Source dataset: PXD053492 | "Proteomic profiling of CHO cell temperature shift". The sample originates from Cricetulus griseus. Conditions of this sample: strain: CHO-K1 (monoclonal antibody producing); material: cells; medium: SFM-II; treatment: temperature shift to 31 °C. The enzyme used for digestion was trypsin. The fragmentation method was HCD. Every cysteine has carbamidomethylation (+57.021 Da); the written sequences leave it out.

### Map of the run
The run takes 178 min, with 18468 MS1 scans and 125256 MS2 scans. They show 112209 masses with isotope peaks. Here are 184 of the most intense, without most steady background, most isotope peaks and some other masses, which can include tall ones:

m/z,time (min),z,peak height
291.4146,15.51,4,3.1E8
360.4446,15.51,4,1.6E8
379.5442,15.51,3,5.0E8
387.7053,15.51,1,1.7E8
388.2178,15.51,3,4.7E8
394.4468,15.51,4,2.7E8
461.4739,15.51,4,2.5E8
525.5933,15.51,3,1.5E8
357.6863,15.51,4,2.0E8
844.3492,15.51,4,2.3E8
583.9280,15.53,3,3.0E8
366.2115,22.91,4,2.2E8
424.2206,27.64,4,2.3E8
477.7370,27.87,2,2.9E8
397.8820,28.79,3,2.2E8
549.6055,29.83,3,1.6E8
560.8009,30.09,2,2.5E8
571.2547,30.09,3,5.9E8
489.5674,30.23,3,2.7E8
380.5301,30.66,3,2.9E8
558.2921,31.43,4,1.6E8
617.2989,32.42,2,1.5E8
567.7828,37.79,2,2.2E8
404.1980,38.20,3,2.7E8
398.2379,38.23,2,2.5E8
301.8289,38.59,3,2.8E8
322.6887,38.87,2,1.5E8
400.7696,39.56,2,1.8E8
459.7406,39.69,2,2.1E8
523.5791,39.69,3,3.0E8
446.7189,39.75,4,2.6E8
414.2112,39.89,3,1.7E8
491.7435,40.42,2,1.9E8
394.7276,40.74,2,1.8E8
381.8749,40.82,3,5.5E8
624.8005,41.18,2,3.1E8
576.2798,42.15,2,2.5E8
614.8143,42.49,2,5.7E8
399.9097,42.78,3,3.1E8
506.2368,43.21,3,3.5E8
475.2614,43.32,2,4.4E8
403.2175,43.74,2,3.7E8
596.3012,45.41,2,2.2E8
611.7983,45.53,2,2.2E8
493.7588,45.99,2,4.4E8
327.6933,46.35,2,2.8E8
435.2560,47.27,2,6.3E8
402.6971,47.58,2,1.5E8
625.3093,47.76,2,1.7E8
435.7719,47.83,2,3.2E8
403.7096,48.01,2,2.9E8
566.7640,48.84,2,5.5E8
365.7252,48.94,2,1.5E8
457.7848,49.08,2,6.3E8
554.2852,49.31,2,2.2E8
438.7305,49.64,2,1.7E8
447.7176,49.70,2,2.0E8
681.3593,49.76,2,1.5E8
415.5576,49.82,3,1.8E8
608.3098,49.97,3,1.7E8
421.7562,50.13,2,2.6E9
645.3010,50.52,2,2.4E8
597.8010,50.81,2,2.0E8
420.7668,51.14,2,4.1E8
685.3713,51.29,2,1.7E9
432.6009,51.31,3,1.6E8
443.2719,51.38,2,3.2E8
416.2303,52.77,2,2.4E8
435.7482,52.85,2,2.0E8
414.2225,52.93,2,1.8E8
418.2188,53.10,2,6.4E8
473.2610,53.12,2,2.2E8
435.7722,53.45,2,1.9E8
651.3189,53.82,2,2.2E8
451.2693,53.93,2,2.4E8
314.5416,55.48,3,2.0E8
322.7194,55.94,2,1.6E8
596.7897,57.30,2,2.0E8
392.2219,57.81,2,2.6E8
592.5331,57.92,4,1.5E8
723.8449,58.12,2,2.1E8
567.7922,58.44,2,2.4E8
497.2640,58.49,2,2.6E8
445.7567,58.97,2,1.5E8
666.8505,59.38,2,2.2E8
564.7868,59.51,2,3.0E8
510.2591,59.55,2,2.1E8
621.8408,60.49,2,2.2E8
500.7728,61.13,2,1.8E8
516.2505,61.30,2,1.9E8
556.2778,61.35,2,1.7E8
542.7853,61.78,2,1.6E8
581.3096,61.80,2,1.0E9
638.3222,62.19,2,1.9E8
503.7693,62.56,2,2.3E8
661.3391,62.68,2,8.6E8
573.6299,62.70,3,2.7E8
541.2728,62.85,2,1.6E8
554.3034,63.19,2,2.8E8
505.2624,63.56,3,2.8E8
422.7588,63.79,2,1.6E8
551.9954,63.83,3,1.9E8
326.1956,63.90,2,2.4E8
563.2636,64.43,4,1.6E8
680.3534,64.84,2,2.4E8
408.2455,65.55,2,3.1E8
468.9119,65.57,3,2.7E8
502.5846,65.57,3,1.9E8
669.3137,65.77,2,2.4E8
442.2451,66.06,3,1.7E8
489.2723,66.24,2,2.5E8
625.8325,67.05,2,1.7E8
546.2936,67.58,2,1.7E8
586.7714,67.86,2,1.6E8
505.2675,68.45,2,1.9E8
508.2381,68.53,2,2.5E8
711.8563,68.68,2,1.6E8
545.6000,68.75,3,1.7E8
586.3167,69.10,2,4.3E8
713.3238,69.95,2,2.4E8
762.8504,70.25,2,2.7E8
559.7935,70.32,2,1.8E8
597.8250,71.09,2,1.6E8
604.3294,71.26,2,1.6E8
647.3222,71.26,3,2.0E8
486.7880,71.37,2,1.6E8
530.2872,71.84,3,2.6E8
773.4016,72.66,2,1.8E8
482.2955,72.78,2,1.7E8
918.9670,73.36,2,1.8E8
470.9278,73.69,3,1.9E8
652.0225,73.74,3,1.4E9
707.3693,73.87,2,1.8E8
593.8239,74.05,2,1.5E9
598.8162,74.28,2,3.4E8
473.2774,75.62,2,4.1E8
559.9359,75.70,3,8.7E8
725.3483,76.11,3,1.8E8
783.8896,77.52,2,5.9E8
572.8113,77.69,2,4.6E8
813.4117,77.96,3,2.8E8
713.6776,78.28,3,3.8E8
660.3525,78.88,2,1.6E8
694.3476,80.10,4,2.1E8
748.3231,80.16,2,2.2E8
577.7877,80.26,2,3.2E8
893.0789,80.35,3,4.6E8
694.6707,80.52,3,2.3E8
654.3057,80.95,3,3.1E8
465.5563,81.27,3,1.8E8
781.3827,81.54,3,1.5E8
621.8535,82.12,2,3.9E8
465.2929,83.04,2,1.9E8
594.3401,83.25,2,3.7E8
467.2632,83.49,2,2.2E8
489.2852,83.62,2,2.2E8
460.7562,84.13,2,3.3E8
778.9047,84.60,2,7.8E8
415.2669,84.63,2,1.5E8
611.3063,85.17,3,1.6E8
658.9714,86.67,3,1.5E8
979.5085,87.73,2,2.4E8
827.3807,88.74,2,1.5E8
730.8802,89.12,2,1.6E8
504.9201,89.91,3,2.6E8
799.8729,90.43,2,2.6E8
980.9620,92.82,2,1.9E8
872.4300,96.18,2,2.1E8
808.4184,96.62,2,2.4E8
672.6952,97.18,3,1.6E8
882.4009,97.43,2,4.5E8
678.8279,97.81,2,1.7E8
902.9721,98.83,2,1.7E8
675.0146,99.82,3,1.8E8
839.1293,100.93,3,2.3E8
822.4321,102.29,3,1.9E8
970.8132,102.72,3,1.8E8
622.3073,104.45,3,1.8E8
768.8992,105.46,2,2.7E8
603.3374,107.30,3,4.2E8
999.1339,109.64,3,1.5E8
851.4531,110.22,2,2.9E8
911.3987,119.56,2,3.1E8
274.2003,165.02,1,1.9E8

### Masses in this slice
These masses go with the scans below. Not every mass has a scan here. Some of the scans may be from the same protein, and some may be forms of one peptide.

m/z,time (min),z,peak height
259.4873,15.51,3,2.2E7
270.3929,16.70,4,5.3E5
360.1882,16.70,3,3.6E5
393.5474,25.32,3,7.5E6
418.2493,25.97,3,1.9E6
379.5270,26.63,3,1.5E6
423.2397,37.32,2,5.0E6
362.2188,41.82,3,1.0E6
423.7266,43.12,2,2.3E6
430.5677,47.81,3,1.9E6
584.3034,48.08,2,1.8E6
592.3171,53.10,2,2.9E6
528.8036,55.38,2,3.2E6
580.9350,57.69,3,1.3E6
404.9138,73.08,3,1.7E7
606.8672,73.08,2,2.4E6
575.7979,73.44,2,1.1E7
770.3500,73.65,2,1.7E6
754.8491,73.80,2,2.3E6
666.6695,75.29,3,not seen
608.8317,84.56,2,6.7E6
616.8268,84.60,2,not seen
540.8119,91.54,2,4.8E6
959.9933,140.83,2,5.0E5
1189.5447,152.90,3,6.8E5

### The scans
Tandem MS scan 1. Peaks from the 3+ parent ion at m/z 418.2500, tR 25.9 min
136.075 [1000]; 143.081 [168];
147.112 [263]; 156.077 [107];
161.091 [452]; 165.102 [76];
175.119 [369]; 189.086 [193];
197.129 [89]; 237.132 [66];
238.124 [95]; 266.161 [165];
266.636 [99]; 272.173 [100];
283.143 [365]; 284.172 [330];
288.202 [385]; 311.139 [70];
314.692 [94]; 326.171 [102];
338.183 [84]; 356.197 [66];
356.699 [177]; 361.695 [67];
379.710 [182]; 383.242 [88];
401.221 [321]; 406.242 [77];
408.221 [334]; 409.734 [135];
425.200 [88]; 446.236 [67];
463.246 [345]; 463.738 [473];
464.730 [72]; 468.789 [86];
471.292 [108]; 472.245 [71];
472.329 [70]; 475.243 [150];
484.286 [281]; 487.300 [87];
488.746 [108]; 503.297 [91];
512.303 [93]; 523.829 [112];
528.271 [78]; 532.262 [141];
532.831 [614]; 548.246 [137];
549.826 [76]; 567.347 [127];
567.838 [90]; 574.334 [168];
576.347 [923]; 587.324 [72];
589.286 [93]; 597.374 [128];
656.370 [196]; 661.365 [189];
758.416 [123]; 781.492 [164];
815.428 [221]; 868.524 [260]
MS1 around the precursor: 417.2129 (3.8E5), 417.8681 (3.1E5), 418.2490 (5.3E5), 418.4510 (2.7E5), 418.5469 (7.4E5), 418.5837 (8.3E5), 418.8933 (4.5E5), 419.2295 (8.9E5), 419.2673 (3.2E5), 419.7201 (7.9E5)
First choice: TSTRPIITVHK
Match confidence: 0.99
Next best: none close
Source protein: Host cell factor 1 (H671_xg20129, A0A061HY31)
Fragment annotation: y1+ = 147.112, a2+ = 161.091, b2+ = 189.086, y2-H2O+ = 266.161, y2+ = 284.172, TVH internal = 338.183, y3+ = 383.242, b4+ = 446.236, y4+ = 484.286, y9-H2O++ = 523.829, y9++ = 532.831, y10-H2O++ = 567.347, y10-NH3++ = 567.838, y10++ = 576.347, y5+ = 597.374, b6+ = 656.370

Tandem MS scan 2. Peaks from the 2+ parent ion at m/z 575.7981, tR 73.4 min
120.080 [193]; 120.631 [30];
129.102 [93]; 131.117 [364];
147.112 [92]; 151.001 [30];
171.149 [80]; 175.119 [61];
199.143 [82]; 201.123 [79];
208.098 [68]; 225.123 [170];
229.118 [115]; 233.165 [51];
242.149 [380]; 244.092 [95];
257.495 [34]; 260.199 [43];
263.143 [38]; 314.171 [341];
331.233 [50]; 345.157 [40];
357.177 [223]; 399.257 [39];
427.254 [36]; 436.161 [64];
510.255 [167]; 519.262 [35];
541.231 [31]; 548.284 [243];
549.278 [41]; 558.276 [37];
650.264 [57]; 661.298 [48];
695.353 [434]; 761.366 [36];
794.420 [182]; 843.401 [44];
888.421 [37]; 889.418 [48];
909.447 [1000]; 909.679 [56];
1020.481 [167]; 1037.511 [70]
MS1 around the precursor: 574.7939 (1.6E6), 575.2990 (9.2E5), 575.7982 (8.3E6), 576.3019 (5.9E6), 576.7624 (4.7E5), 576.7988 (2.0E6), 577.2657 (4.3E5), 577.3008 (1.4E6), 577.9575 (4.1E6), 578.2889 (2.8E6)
First choice: LQDVFGCAIK
Match confidence: 0.99
Next best: none close
Source protein: Arginine--tRNA ligase, cytoplasmic (RARS1, P37880)
Fragment annotation: F immonium = 120.080, y1-H2O+ = 129.102, y1+ = 147.112, b2-NH3+ = 225.123, b2+ = 242.149, QD internal = 244.092, y2+ = 260.199, y3+ = 331.233, CAI internal = 345.157, b3+ = 357.177, FGCA internal = 436.161, y9-H2O++ = 510.255, y9++ = 519.262, y5+ = 548.284, y6+ = 695.353, y7+ = 794.420, y8+ = 909.447, y9-NH3+ = 1020.481, y9+ = 1037.511

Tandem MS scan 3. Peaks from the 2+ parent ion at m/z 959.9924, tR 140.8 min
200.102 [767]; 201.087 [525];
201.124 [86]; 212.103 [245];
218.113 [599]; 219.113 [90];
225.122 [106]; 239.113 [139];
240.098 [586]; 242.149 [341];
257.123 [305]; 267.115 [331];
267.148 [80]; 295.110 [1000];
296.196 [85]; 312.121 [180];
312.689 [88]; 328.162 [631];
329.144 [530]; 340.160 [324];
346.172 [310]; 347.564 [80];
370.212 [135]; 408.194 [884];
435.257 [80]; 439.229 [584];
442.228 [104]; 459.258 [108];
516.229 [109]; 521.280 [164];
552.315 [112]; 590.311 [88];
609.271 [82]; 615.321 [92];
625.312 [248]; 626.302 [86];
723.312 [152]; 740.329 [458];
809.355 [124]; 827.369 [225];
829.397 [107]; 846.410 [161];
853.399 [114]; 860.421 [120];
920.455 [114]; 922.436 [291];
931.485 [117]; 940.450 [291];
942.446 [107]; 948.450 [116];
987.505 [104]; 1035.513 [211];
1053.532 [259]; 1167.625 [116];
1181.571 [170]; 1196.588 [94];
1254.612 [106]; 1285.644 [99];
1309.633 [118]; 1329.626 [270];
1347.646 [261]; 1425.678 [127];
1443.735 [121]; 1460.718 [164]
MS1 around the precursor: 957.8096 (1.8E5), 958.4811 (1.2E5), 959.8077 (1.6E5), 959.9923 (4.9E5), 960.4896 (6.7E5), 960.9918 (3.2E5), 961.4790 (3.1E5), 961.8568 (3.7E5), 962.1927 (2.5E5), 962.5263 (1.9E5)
First choice: YMLLPNQVWDSIIQQA
Match confidence: 0.99
Next best: none close
Source protein: Exportin-1 (Xpo1, A0A8C2QBN1)
Fragment annotation: y2-H2O+ = 200.102, y2-NH3+ = 201.087, y2+ = 218.113, a2+ = 267.115, b2+ = 295.110, y3-H2O+ = 328.162, y3-NH3+ = 329.144, PNQ internal = 340.160, y3+ = 346.172, b3+ = 408.194, PNQV internal = 439.229, y4-NH3+ = 442.228, y4+ = 459.258, b4+ = 521.280, PNQVW internal = 625.312, b7+ = 860.421, b11-H2O+ = 1329.626, b11+ = 1347.646, b12+ = 1460.718

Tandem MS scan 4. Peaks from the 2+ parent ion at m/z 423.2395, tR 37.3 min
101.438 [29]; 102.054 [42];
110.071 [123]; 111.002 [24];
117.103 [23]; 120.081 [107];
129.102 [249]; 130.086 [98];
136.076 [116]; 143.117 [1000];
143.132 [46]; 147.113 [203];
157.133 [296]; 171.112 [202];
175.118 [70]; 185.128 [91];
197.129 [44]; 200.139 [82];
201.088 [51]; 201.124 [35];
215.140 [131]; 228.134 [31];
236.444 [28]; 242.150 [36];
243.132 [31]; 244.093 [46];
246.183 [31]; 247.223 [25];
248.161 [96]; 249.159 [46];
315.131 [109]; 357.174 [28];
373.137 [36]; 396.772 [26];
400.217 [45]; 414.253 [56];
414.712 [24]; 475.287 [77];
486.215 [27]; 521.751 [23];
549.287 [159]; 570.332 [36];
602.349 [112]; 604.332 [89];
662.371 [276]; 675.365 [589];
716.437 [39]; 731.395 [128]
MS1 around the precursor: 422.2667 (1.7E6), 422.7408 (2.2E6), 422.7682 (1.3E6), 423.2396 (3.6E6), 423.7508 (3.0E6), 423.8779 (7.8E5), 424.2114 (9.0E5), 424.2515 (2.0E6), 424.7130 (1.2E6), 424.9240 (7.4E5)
First choice: GIAENITK
Match confidence: 0.98
Next best: none close
Source protein: Arginine--tRNA ligase, cytoplasmic (RARS1, P37880)
Fragment annotation: E immonium = 102.054, y1-H2O+ = 129.102, y1-NH3+ = 130.086, a2+ = 143.117, y1+ = 147.113, IA-CO internal = 157.133, b2+ = 171.112, IA internal = 185.128, IT-H2O internal = 197.129, NI-CO internal = 200.139, AE internal = 201.088, IT internal = 215.140, NI internal = 228.134, b3+ = 242.150, EN internal = 244.093, y2+ = 248.161, AEN internal = 315.131, ENI internal = 357.174, y4+ = 475.287, y5+ = 604.332, y6+ = 675.365

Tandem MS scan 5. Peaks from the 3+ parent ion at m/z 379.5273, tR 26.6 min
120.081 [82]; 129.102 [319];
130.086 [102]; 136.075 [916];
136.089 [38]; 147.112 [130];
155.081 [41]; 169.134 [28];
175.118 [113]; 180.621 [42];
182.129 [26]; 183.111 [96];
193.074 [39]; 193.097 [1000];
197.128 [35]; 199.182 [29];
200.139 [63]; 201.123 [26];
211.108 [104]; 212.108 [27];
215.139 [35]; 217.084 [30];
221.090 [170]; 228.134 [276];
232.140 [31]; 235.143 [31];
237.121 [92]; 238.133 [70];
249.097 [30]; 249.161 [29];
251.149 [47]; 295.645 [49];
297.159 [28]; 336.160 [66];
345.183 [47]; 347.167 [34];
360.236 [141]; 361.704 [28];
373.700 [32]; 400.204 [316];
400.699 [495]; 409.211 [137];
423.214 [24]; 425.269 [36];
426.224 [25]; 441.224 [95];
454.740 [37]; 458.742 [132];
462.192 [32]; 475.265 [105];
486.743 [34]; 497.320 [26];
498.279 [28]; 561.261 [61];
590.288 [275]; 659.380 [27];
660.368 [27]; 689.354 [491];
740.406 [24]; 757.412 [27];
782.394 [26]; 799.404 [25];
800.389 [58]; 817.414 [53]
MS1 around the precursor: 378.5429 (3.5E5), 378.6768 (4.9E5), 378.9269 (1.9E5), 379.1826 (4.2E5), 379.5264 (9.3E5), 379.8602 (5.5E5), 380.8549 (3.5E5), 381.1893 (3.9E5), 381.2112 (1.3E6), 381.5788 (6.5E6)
First choice: GYVQVDDGRK
Match confidence: 0.99
Next best: none close
Source protein: Arginine--tRNA ligase, cytoplasmic (RARS1, P37880)
Fragment annotation: y1-H2O+ = 129.102, y1-NH3+ = 130.086, Y immonium = 136.075, y1+ = 147.112, y3++ = 180.621, a2+ = 193.097, VQ-CO internal = 200.139, b2+ = 221.090, VQ internal = 228.134, y4++ = 238.133, y5++ = 295.645, y6++ = 345.183, y3+ = 360.236, y7-H2O++ = 400.204, y7-NH3++ = 400.699, y7++ = 409.211, y8++ = 458.742, y4+ = 475.265, y5+ = 590.288, y6+ = 689.354, y7-H2O+ = 799.404, y7-NH3+ = 800.389, y7+ = 817.414

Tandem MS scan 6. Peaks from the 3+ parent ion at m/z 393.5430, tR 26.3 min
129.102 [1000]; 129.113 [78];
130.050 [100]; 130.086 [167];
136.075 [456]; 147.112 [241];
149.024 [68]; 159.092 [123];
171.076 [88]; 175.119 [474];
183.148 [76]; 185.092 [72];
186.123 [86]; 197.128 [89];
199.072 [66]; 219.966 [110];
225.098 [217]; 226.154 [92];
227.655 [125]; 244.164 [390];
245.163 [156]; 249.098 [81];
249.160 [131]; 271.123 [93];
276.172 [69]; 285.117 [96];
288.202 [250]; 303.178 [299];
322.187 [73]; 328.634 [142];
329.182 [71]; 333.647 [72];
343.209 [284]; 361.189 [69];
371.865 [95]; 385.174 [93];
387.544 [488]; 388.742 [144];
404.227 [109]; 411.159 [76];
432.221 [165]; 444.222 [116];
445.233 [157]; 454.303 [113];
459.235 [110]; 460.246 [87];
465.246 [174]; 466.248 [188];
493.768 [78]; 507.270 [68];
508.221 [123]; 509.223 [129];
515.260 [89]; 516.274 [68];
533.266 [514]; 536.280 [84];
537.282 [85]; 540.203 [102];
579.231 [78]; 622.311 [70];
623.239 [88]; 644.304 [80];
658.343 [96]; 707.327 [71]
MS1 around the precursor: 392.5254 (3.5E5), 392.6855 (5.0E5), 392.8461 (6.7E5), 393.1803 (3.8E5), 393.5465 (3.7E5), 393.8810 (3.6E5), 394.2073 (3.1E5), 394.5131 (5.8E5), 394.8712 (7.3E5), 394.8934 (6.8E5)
First choice: FKQLETEQR
Match confidence: 0.99
Next best: none close
Source protein: Phosducin-like (Pdcl, G3HLG7)
Fragment annotation: R immonium = 129.113, y1+ = 175.119, b2+ = 276.172, y2+ = 303.178, prec-H2O+++ = 387.544, b3+ = 404.227, y3+ = 432.221, y8-H2O++ = 507.270, y4-H2O+ = 515.260, y8++ = 516.274, y4+ = 533.266, y5-H2O+ = 644.304

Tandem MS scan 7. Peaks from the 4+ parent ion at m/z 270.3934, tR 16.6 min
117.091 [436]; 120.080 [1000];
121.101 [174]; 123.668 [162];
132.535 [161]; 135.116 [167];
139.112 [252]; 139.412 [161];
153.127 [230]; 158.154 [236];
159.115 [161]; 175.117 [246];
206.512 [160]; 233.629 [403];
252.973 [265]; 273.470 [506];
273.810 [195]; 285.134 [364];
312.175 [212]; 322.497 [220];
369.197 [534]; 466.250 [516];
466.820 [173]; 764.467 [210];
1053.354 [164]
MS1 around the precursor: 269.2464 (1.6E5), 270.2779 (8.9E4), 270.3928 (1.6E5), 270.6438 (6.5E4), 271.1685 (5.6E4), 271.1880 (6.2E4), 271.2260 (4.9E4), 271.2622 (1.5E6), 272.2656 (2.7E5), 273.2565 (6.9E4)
First choice: LFHNTPGHR
Match confidence: 0.99
Next best: none close
Source protein: Transducin beta-like protein 2 (Tbl2, A0A3L7HMJ0)
Fragment annotation: F immonium = 120.080, y1+ = 175.117, y4++ = 233.629, y7+++ = 273.470, FH internal = 285.134, y2+ = 312.175, y8+++ = 322.497, y3+ = 369.197, y4+ = 466.250

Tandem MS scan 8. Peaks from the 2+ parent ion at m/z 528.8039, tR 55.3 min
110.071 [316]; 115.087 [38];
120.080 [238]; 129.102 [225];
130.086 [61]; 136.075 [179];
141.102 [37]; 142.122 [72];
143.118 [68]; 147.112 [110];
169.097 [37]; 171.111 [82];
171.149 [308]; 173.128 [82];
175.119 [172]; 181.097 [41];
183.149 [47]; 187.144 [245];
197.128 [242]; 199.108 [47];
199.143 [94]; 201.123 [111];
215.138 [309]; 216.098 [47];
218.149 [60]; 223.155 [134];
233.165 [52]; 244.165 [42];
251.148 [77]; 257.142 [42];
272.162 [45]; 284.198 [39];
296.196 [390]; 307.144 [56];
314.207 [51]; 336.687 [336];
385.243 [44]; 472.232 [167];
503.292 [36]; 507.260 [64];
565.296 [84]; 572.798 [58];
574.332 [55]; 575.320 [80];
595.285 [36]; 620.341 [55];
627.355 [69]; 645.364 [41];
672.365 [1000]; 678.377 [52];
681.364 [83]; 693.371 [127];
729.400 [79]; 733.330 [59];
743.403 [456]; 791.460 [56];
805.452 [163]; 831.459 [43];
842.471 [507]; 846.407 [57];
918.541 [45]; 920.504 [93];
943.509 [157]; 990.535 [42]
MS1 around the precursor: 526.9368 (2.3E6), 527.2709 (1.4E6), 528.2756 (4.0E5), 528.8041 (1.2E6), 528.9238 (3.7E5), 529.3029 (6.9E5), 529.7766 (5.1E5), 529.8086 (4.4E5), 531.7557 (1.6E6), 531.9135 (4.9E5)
First choice: ITVAPGTLER
Match confidence: 0.99
Next best: none close
Source protein: Host cell factor 1 (H671_xg20129, A0A061HY31)
Fragment annotation: AP-CO internal = 141.102, VA-CO internal = 143.118, AP internal = 169.097, VA internal = 171.111, TV-CO internal = 173.128, y1+ = 175.119, a2+ = 187.144, b2-H2O+ = 197.128, TV internal = 201.123, b2+ = 215.138, TVA internal = 272.162, b3-H2O+ = 296.196, b3+ = 314.207, y6++ = 336.687, b4+ = 385.243, y6+ = 672.365, y7+ = 743.403, y8+ = 842.471, y9+ = 943.509

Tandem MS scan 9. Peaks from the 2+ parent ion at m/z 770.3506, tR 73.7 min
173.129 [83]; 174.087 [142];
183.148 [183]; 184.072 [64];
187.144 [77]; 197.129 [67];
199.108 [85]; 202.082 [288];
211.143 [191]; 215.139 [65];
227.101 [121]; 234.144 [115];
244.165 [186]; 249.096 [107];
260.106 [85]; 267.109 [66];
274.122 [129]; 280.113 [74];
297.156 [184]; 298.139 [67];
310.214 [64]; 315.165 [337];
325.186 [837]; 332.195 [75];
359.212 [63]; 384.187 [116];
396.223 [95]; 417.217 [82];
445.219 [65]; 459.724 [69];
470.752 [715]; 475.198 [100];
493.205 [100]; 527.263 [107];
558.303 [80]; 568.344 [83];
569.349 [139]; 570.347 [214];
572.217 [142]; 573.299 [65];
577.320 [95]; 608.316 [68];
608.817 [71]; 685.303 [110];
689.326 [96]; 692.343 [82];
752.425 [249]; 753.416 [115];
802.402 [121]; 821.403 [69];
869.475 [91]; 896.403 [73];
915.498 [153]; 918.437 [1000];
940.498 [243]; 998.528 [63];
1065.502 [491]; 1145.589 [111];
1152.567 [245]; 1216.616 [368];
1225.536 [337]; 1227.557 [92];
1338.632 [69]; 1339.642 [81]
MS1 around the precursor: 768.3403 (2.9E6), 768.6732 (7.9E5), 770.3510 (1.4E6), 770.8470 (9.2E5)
First choice: NSLCFPEDTEISK
Match confidence: 0.99
Next best: none close
Source protein: Rho-associated protein kinase (Rock2, A0A8C2MBP2)
Fragment annotation: a2+ = 174.087, b2-H2O+ = 184.072, b2+ = 202.082, y2+ = 234.144, b3-H2O+ = 297.156, b3-NH3+ = 298.139, b3+ = 315.165, y8++ = 459.724, b4+ = 475.198, PEDTE internal = 572.217, y5+ = 577.320, PEDTEI internal = 685.303, y6+ = 692.343, y8+ = 918.437, y9+ = 1065.502, y10+ = 1225.536, y11+ = 1338.632, y11+ isotope = 1339.642

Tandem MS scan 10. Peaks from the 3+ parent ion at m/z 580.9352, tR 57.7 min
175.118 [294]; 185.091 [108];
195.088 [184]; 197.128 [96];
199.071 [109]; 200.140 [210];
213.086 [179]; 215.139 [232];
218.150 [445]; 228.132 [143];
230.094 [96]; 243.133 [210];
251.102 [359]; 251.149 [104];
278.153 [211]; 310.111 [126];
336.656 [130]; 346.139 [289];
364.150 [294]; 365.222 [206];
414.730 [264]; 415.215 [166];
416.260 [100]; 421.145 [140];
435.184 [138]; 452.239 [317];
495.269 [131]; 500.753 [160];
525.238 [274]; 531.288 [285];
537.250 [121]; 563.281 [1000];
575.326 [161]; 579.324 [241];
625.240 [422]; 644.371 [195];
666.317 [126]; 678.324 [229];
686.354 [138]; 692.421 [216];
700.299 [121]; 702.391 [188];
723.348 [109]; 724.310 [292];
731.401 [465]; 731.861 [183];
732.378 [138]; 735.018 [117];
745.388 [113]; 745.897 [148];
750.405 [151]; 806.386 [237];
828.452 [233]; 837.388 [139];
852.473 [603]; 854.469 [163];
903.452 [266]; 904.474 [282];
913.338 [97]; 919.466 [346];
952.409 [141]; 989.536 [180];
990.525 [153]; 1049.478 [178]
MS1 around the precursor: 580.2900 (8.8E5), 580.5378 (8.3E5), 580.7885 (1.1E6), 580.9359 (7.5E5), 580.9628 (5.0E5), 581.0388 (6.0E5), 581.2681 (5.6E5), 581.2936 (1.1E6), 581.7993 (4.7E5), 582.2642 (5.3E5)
First choice: NCGHLEDSPSLDQLR
Match confidence: 0.90
Next best: none close
Source protein: Arginine--tRNA ligase, cytoplasmic (RARS1, P37880)
Fragment annotation: y1+ = 175.118, y7++ = 414.730, y3+ = 416.260, y4+ = 531.288, y5+ = 644.371, y6+ = 731.401, y7+ = 828.452, b8+ = 913.338
Apparently also in the isolation window: KAHEILPDLVCCSAK [z=3] - b2+ = 200.140, y2+ = 218.150, b5+ = 579.324, y5+ = 625.240, y6+ = 724.310, y7+ = 837.388, y9+ = 1049.478

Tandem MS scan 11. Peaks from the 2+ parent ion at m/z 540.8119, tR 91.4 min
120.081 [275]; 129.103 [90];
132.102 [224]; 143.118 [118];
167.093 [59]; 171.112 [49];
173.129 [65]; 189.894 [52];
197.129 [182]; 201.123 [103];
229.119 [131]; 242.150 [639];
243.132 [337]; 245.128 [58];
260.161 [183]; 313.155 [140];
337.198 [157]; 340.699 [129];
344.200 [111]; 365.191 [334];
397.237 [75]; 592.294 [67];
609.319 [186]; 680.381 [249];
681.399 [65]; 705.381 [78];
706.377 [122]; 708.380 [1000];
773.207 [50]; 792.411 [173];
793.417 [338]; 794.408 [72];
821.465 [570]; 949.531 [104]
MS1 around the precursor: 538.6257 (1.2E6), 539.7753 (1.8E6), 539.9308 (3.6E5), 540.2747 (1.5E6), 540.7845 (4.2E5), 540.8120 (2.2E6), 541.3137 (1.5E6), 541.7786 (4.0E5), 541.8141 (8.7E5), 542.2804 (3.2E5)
First choice: AVGHPFVIQL
Match confidence: 0.99
Next best: none close
Source protein: Exportin-1 (Xpo1, A0A8C2QBN1)
Fragment annotation: F immonium = 120.081, y1+ = 132.102, a2+ = 143.118, b2+ = 171.112, y2-H2O+ = 242.150, y2-NH3+ = 243.132, PF internal = 245.128, y2+ = 260.161, a4+ = 337.198, b4+ = 365.191, b6+ = 609.319, b7+ = 708.380, b8+ = 821.465, b9+ = 949.531

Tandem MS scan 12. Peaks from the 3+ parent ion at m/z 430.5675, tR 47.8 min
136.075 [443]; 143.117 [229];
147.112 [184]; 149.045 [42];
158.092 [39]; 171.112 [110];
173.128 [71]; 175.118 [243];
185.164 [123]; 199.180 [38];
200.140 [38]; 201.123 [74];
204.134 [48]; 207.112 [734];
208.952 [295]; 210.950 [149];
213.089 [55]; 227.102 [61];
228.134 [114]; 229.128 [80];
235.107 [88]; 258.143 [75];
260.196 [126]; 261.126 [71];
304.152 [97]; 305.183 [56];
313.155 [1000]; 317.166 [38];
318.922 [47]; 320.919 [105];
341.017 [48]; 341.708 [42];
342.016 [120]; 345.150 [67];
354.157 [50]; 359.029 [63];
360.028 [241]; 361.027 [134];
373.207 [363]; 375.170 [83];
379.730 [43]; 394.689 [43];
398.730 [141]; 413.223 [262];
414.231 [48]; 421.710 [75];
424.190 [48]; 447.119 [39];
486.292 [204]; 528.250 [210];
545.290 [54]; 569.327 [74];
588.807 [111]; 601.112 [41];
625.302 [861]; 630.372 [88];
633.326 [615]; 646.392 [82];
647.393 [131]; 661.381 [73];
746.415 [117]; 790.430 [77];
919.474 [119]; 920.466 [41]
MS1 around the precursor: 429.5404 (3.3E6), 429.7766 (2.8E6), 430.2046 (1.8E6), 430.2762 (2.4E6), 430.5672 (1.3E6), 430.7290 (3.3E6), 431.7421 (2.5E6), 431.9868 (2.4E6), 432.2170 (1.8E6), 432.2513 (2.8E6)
First choice: ISGLEEDLKTGK
Match confidence: 0.90
Next best: none close
Source protein: Rho-associated protein kinase (Rock2, A0A8C2MBP2)
Fragment annotation: y1+ = 147.112, a2+ = 173.128, b2+ = 201.123, y2+ = 204.134, b3+ = 258.143, y3+ = 305.183, y10++ = 545.290, y11++ = 588.807, y6+ = 661.381, y7+ = 790.430, y8+ = 919.474
Apparently also in the isolation window: GGIM(ox)LPEK [z=2] - b3+ = 228.134, y3+ = 373.207, b4+ = 375.170, y4+ = 486.292, y5+ = 633.326, y6+ = 746.415

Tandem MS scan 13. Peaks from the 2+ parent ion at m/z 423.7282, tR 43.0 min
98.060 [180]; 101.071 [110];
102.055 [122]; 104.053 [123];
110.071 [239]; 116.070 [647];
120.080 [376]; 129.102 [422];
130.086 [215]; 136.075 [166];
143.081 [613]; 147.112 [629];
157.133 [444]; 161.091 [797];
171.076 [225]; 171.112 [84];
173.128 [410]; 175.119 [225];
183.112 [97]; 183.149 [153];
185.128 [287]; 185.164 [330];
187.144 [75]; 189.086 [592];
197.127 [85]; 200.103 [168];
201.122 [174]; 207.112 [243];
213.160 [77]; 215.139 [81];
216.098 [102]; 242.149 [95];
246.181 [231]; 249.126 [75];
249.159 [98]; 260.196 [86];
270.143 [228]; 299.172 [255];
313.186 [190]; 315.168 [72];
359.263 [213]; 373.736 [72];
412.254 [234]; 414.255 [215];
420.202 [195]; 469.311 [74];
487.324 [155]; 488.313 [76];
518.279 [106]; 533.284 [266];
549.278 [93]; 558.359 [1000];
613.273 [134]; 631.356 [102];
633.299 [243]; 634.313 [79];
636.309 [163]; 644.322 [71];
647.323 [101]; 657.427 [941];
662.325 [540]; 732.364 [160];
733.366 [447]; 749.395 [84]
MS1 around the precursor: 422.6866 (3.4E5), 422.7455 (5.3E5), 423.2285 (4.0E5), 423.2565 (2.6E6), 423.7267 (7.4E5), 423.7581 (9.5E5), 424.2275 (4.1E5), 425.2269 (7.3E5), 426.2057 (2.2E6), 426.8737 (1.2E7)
First choice: LAEIMNR
Match confidence: 0.99
Next best: none close
Source protein: Rho-associated protein kinase (Rock2, A0A8C2MBP2)
Fragment annotation: E immonium = 102.055, M immonium = 104.053, a2+ = 157.133, y1+ = 175.119, b2+ = 185.128, y3+ = 420.202, y4+ = 533.284, y5-H2O+ = 644.322, y5+ = 662.325, y6+ = 733.366
Apparently also in the isolation window: STVAQLVK [z=2] - y1+ = 147.112, b2+ = 189.086, y2+ = 246.181, y3+ = 359.263, y4+ = 487.324, y5+ = 558.359, y6+ = 657.427

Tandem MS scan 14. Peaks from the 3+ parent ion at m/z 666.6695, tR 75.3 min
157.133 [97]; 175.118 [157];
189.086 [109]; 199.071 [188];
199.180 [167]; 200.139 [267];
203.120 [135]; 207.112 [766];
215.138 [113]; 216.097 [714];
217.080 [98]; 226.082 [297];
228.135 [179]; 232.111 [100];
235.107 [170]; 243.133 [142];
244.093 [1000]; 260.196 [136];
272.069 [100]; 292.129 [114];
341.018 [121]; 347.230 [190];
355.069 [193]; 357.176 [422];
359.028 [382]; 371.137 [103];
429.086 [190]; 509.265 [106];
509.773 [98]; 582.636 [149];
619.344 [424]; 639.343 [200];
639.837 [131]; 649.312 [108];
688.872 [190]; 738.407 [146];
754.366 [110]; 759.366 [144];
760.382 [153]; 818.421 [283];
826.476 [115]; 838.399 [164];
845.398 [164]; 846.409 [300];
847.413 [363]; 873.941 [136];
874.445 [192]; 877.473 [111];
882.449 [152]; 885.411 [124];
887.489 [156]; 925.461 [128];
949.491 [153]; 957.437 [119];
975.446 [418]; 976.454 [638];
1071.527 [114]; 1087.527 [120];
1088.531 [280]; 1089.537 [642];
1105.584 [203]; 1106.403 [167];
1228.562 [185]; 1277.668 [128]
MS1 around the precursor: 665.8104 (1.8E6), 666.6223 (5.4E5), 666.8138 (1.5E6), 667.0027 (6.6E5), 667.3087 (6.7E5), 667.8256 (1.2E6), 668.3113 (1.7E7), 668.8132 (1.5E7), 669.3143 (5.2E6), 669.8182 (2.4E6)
First choice: AYQCVVSLQSKDPDFIK
Match confidence: 0.99
Next best: none close
Source protein: Arginine--tRNA ligase, cytoplasmic (RARS1, P37880)
Fragment annotation: a2+ = 207.112, b2+ = 235.107, y2+ = 260.196, y5+ = 619.344, y11++ = 639.343, y12++ = 688.872, y13++ = 738.407, y14++ = 818.421, y15-NH3++ = 873.941, y15-NH3++ isotope = 874.445, y15++ = 882.449, y8+ = 949.491, y11+ = 1277.668

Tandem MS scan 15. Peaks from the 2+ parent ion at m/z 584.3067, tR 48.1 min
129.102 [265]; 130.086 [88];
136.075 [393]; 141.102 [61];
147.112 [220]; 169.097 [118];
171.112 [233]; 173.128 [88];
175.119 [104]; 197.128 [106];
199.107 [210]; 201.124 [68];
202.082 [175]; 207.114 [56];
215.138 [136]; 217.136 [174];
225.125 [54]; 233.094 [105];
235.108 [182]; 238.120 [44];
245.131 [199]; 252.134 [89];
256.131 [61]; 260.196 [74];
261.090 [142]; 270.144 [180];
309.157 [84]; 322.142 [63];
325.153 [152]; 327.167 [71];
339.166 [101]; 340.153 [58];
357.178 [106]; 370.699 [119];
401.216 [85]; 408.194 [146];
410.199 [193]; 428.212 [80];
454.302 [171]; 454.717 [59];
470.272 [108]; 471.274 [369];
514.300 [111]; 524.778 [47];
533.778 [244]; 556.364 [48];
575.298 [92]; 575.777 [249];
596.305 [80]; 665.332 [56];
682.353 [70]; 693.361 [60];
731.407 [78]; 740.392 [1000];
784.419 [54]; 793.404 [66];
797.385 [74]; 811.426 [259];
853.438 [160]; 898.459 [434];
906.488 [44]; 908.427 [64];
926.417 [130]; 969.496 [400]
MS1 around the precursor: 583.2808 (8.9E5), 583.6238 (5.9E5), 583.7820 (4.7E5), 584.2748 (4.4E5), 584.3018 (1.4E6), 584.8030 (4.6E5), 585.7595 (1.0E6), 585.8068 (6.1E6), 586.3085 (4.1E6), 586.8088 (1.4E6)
First choice: TPASAPELPER
Match confidence: 0.90
Next best: none close
Source protein: EEF1AKMT4-ECE2 readthrough transcript protein (LOC100771038, A0A9J7JP02)
Fragment annotation: PA-CO internal = 141.102, PA internal = 169.097, a2+ = 171.112, y1+ = 175.119, b2+ = 199.107, b3-H2O+ = 252.134, b3+ = 270.144, PASA internal = 327.167, b4-H2O+ = 339.166, b4+ = 357.178, y6++ = 370.699, y3+ = 401.216, b5-H2O+ = 410.199, b5+ = 428.212, y4+ = 514.300, y10-H2O++ = 524.778, y10++ = 533.778, prec-H2O++ = 575.298, y6+ = 740.392, y7+ = 811.426, y8+ = 898.459, y9+ = 969.496

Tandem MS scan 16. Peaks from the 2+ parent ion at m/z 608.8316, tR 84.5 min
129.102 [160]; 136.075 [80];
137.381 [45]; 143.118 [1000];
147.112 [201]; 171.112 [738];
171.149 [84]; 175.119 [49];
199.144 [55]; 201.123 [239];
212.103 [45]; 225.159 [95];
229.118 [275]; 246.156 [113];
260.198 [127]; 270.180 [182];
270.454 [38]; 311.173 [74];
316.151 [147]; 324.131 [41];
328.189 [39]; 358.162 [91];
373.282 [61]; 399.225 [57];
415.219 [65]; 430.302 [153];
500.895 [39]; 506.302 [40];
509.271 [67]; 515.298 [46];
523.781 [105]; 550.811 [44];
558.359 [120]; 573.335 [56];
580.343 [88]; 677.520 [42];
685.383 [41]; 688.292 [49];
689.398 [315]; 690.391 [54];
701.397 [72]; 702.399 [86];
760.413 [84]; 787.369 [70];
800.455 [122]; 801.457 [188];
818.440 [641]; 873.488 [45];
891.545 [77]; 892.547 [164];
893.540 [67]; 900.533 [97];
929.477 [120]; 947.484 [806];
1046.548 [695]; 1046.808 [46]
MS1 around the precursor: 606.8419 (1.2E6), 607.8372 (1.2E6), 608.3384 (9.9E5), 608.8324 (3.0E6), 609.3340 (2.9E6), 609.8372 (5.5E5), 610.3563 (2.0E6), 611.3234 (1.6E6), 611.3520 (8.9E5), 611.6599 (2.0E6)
First choice: AVVEEMQGLLK
Match confidence: 0.99
Next best: none close
Source protein: Transducin beta-like protein 2 (Tbl2, A0A3L7HMJ0)
Fragment annotation: y1-H2O+ = 129.102, a2+ = 143.118, y1+ = 147.112, b2+ = 171.112, VV-CO internal = 171.149, VV internal = 199.144, VE-CO internal = 201.123, VE internal = 229.118, y2+ = 260.198, b3+ = 270.180, VEE internal = 358.162, y3+ = 373.282, b4+ = 399.225, y4+ = 430.302, y9++ = 523.781, y5+ = 558.359, y6+ = 689.398, b7+ = 787.369, y7+ = 818.440, y8-H2O+ = 929.477, y8+ = 947.484, y9+ = 1046.548

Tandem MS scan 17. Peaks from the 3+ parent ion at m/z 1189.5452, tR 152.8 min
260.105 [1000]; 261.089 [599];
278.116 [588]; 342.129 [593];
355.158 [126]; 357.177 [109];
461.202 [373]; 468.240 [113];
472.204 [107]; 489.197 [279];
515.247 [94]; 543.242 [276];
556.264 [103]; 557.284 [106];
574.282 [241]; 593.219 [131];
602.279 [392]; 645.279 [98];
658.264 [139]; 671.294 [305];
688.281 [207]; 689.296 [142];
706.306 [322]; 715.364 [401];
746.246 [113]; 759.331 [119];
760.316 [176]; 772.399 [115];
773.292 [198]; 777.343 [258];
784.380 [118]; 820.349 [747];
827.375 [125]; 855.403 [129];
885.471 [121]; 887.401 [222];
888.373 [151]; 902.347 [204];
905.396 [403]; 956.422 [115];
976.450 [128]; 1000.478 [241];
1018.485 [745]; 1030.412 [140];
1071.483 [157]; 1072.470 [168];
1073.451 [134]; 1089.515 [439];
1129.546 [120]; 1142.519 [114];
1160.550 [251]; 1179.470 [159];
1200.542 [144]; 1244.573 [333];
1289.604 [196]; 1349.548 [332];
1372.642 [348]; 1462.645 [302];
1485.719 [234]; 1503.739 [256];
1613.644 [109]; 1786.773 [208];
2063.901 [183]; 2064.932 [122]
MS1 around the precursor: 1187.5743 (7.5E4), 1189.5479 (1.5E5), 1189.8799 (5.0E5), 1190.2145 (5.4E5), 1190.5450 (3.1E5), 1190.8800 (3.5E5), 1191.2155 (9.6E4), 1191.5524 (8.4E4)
First choice: SFDDQLAQIAAETLPEDFILGLEDDPDSSGVQM
Match confidence: 0.90
Next best: none close
Source protein: Mitochondrial assembly of ribosomal large subunit protein 1 (A0A8C2LN95)
Fragment annotation: y2-H2O+ = 260.105, y2-NH3+ = 261.089, y2+ = 278.116, PED internal = 342.129, DQL internal = 357.177, DDQL internal = 472.204, PEDF internal = 489.197, PDSSGV internal = 543.242, b5+ = 593.219, PEDFI internal = 602.279, b6-H2O+ = 688.281, b6+ = 706.306, PEDFIL internal = 715.364, b7-H2O+ = 759.331, b7-NH3+ = 760.316, b7+ = 777.343, y8+ = 820.349, b8-H2O+ = 887.401, b8-NH3+ = 888.373, b8+ = 905.396, b9-H2O+ = 1000.478, b9+ = 1018.485, b10+ = 1089.515, b11+ = 1160.550, y11+ = 1179.470, b12+ = 1289.604, y13+ = 1349.548, b13-H2O+ = 1372.642, y14+ = 1462.645, b14-H2O+ = 1485.719, b14+ = 1503.739, y19+ = 2063.901

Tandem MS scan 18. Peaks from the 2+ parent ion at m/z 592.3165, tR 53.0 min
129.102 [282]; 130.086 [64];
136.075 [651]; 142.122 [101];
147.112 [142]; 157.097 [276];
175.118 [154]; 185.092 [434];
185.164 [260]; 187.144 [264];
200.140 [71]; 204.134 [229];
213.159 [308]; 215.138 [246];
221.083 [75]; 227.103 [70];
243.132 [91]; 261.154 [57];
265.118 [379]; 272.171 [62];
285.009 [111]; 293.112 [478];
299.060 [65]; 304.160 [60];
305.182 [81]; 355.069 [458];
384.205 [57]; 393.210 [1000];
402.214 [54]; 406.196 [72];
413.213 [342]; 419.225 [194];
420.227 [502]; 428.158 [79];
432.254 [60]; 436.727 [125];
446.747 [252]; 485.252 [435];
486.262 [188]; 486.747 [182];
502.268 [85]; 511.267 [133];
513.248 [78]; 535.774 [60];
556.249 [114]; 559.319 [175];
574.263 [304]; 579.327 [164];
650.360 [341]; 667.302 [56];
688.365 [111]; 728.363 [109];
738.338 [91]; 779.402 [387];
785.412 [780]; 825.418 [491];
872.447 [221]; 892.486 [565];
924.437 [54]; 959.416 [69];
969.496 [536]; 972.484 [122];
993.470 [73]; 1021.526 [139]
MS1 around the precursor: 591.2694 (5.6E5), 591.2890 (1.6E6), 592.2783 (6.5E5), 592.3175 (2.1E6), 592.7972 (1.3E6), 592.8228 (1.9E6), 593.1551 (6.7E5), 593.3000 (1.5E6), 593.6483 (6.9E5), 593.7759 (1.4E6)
First choice: LTPSPESSLPR
Match confidence: 0.99
Next best: none close
Source protein: Mitochondrial assembly of ribosomal large subunit protein 1 (A0A8C2LN95)
Fragment annotation: y1+ = 175.118, a2+ = 187.144, b2+ = 215.138, y2+ = 272.171, y7-H2O++ = 384.205, y7++ = 393.210, y8++ = 436.727, y9++ = 485.252, y10++ = 535.774, y5+ = 559.319, y6+ = 688.365, y7+ = 785.412, y8+ = 872.447, y9+ = 969.496
Apparently also in the isolation window: YELEAFKER [z=2] - b2+ = 293.112, y2+ = 304.160, b3+ = 406.196, y3+ = 432.254, y4+ = 579.327, y5+ = 650.360, y6+ = 779.402, y7+ = 892.486, y8+ = 1021.526

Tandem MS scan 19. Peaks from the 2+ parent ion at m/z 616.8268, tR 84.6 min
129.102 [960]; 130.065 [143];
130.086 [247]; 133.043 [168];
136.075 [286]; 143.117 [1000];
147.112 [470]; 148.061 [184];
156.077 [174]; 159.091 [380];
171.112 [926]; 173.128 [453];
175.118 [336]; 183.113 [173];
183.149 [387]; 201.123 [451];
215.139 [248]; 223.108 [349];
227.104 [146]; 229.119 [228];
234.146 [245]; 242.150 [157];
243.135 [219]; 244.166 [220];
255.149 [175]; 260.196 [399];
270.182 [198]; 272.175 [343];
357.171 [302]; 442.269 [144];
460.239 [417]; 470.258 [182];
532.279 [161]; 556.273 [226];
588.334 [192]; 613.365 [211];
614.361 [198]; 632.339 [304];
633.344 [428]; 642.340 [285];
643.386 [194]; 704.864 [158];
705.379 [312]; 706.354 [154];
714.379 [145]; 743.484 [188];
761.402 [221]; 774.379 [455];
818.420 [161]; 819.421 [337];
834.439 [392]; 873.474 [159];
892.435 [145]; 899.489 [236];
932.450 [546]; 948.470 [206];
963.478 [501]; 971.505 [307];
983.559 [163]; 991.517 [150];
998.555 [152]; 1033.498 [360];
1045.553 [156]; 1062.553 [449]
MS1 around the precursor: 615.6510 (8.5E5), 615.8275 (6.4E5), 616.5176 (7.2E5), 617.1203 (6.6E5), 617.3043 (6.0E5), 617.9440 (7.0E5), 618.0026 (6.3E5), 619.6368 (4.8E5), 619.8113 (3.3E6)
Relative to scan 16, this peptide measures about 15.99 Da heavier. Shared peaks include that scan's b2+, b3+, y1+ and y2+. Moved by the same mass: scan 16's y7+ to 834.439, y8+ to 963.478, y9+ to 1062.553.
First choice: AVVEEM(ox)QGLLK
Match confidence: 0.99
Next best: none close
Source protein: Transducin beta-like protein 2 (Tbl2, A0A3L7HMJ0)
Fragment annotation: y1-H2O+ = 129.102, y1-NH3+ = 130.086, a2+ = 143.117, y1+ = 147.112, b2+ = 171.112, y2+ = 260.196, b3+ = 270.182, y7+ = 834.439, y8+ = 963.478, y9-CH4SO+ = 998.555, y9+ = 1062.553

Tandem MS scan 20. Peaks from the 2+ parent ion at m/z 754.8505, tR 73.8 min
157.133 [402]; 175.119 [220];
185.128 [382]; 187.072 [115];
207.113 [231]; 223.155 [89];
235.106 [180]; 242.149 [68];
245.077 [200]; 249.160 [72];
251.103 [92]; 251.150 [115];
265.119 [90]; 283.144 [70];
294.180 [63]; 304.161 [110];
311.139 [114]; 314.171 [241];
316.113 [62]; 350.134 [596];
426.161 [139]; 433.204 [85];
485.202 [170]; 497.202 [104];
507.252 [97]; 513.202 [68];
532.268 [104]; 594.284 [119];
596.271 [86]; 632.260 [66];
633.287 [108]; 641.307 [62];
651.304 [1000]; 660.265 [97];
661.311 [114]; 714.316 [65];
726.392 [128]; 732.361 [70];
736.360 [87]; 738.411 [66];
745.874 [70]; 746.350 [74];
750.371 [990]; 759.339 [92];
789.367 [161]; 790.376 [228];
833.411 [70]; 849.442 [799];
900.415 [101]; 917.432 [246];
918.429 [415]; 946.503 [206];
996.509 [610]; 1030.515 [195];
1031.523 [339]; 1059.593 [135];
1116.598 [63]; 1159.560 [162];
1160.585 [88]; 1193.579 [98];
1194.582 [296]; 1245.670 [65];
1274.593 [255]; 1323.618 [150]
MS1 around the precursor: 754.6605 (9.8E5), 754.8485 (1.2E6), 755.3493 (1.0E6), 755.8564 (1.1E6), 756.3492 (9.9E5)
First choice: YADYFVVGSGTSSR
Match confidence: 0.99
Next best: none close
Source protein: Mitochondrial assembly of ribosomal large subunit protein 1 (A0A8C2LN95)
Fragment annotation: y1+ = 175.119, AD internal = 187.072, a2+ = 207.113, b2+ = 235.106, YF-CO internal = 283.144, YF internal = 311.139, b3+ = 350.134, y4-NH3+ = 433.204, a4+ = 485.202, ADYF internal = 497.202, y5+ = 507.252, b4+ = 513.202, y6+ = 594.284, y7-H2O+ = 633.287, y7+ = 651.304, b5+ = 660.265, y8-H2O+ = 732.361, prec-NH3++ = 746.350, y8+ = 750.371, b6+ = 759.339, y9+ = 849.442, y10+ = 996.509, y11+ = 1159.560, y12+ = 1274.593

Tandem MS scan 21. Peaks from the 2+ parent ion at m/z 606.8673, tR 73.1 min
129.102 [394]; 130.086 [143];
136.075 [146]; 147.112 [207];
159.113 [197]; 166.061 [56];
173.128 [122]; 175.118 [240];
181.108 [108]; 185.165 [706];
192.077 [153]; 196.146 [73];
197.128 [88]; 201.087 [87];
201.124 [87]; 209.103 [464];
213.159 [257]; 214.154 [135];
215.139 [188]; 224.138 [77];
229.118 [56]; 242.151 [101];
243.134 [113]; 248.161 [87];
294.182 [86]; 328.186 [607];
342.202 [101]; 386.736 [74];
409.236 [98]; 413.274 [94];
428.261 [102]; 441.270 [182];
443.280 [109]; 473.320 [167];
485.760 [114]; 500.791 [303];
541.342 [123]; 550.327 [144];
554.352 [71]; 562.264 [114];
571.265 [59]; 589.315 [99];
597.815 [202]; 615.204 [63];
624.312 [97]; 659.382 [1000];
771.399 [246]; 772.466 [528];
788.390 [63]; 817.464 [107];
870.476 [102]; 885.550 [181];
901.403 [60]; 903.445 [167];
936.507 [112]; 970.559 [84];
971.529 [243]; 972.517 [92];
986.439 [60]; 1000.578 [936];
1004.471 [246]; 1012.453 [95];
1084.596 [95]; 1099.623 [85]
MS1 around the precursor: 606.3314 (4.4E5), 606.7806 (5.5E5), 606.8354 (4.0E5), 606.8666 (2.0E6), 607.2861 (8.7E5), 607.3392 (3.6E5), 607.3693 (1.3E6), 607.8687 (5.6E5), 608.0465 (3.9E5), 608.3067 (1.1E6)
First choice: LVDLLGEGLKR
Match confidence: 0.99
Next best: none close
Source protein: Arginine--tRNA ligase, cytoplasmic (RARS1, P37880)
Fragment annotation: y1+ = 175.118, a2+ = 185.165, DL-CO internal = 201.124, b2+ = 213.159, DL internal = 229.118, b3+ = 328.186, DLL internal = 342.202, y7++ = 386.736, a4+ = 413.274, b4+ = 441.270, y8++ = 443.280, y4+ = 473.320, y9++ = 500.791, y10++ = 550.327, b5+ = 554.352, y6+ = 659.382, y7+ = 772.466, y8+ = 885.550, y9+ = 1000.578

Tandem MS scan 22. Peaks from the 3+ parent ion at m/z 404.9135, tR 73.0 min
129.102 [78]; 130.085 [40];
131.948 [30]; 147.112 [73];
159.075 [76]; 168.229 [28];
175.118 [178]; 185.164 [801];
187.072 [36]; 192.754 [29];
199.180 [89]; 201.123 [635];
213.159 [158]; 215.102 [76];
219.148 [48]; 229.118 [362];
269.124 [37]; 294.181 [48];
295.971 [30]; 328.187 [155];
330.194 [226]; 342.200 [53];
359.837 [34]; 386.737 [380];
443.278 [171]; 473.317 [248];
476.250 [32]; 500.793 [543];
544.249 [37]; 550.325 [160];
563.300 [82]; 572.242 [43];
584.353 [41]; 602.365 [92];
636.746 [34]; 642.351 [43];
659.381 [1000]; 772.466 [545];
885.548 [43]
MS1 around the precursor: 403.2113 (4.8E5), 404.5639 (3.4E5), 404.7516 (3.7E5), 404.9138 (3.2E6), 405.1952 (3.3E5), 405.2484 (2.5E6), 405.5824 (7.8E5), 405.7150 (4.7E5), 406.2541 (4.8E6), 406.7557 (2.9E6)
Same neutral mass as scan 21, in a different charge state and at about the same time. Shared peaks include that scan's y4+, y6+, y7+, y7++, y8+, y8++, y9++ and y10++.
First choice: LVDLLGEGLKR
Match confidence: 0.99
Next best: none close
Source protein: Arginine--tRNA ligase, cytoplasmic (RARS1, P37880)
Fragment annotation: GE-CO internal = 159.075, y1+ = 175.118, a2+ = 185.164, GE internal = 187.072, DL-CO internal = 201.123, b2+ = 213.159, VD internal = 215.102, DL internal = 229.118, b3+ = 328.187, y6++ = 330.194, DLL internal = 342.200, y7++ = 386.737, y8++ = 443.278, y4+ = 473.317, y9++ = 500.793, y10++ = 550.325, y5-H2O+ = 584.353, y5+ = 602.365, y6-NH3+ = 642.351, y6+ = 659.381, y7+ = 772.466, y8+ = 885.548

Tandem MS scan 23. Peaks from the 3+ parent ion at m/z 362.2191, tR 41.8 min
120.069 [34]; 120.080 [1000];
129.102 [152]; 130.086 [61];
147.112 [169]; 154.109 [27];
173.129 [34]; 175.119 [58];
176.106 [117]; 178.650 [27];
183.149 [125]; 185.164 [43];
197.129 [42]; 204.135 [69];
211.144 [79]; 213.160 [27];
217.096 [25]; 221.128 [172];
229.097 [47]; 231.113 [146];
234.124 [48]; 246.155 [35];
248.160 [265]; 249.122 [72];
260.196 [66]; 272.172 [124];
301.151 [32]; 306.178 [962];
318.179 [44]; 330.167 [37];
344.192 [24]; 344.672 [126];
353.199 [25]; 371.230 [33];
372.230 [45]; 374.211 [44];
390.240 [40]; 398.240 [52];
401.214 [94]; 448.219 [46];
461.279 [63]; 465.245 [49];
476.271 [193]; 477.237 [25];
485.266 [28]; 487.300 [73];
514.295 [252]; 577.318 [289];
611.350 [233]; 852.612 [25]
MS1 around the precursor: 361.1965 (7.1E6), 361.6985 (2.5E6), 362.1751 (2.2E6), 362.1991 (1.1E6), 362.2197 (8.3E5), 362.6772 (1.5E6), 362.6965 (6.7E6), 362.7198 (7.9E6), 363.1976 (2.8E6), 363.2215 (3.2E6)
First choice: unidentified

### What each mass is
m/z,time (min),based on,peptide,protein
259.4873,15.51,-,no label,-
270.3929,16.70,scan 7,LFHNTPGHR,Tbl2
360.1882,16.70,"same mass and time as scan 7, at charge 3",LFHNTPGHR,Tbl2
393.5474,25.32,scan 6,FKQLETEQR,Pdcl
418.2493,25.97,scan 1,TSTRPIITVHK,Host cell factor 1 (A0A061HY31)
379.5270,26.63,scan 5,GYVQVDDGRK,RARS1
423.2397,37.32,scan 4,GIAENITK,RARS1
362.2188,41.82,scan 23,no label,-
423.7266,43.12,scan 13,LAEIMNR,Rock2
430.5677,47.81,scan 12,ISGLEEDLKTGK,Rock2
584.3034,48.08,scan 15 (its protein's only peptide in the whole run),TPASAPELPER,EEF1AKMT4-ECE2 readthrough transcript protein (A0A9J7JP02) (rests on one peptide)
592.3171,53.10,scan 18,LTPSPESSLPR,Mitochondrial assembly of ribosomal large subunit protein 1 (A0A8C2LN95)
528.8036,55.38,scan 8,ITVAPGTLER,Host cell factor 1 (A0A061HY31)
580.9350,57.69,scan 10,NCGHLEDSPSLDQLR,RARS1
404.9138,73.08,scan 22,LVDLLGEGLKR,RARS1
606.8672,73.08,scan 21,LVDLLGEGLKR,RARS1
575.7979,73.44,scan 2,LQDVFGCAIK,RARS1
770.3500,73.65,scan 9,NSLCFPEDTEISK,Rock2
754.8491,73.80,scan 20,YADYFVVGSGTSSR,Mitochondrial assembly of ribosomal large subunit protein 1 (A0A8C2LN95)
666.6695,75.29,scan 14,AYQCVVSLQSKDPDFIK,RARS1
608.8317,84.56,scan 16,AVVEEMQGLLK,Tbl2
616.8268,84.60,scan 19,AVVEEM(ox)QGLLK,Tbl2
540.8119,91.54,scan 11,AVGHPFVIQL,Xpo1
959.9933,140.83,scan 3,YMLLPNQVWDSIIQQA,Xpo1
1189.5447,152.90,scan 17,SFDDQLAQIAAETLPEDFILGLEDDPDSSGVQM,Mitochondrial assembly of ribosomal large subunit protein 1 (A0A8C2LN95)

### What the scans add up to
- Scans 1 and 8: 2 peptides of Host cell factor 1 (H671_xg20129, A0A061HY31). These scans cover residues 627-637 and 1147-1156 of its 2315 residues.
- Scans 2, 4, 5, 10, 14, 21 and 22: 6 peptides of Arginine--tRNA ligase, cytoplasmic (RARS1, P37880). These scans cover residues 31-45, 81-90, 137-144, 291-307, 354-363 and 463-473 of its 661 residues.
- Scans 3 and 11: 2 peptides of Exportin-1 (Xpo1, A0A8C2QBN1). These scans cover residues 657-672 and 701-710 of its 1071 residues.
- Scans 7, 16 and 19: 2 peptides of Transducin beta-like protein 2 (Tbl2, A0A3L7HMJ0). These scans cover residues 394-413 of its 443 residues.
- Scans 9, 12 and 13: 3 peptides of Rho-associated protein kinase (Rock2, A0A8C2MBP2). These scans cover residues 311-323, 648-659 and 1038-1044 of its 1388 residues.
- Scans 17, 18 and 20: 3 peptides of Mitochondrial assembly of ribosomal large subunit protein 1 (A0A8C2LN95). These scans cover residues 43-53, 107-120 and 185-217 of its 217 residues.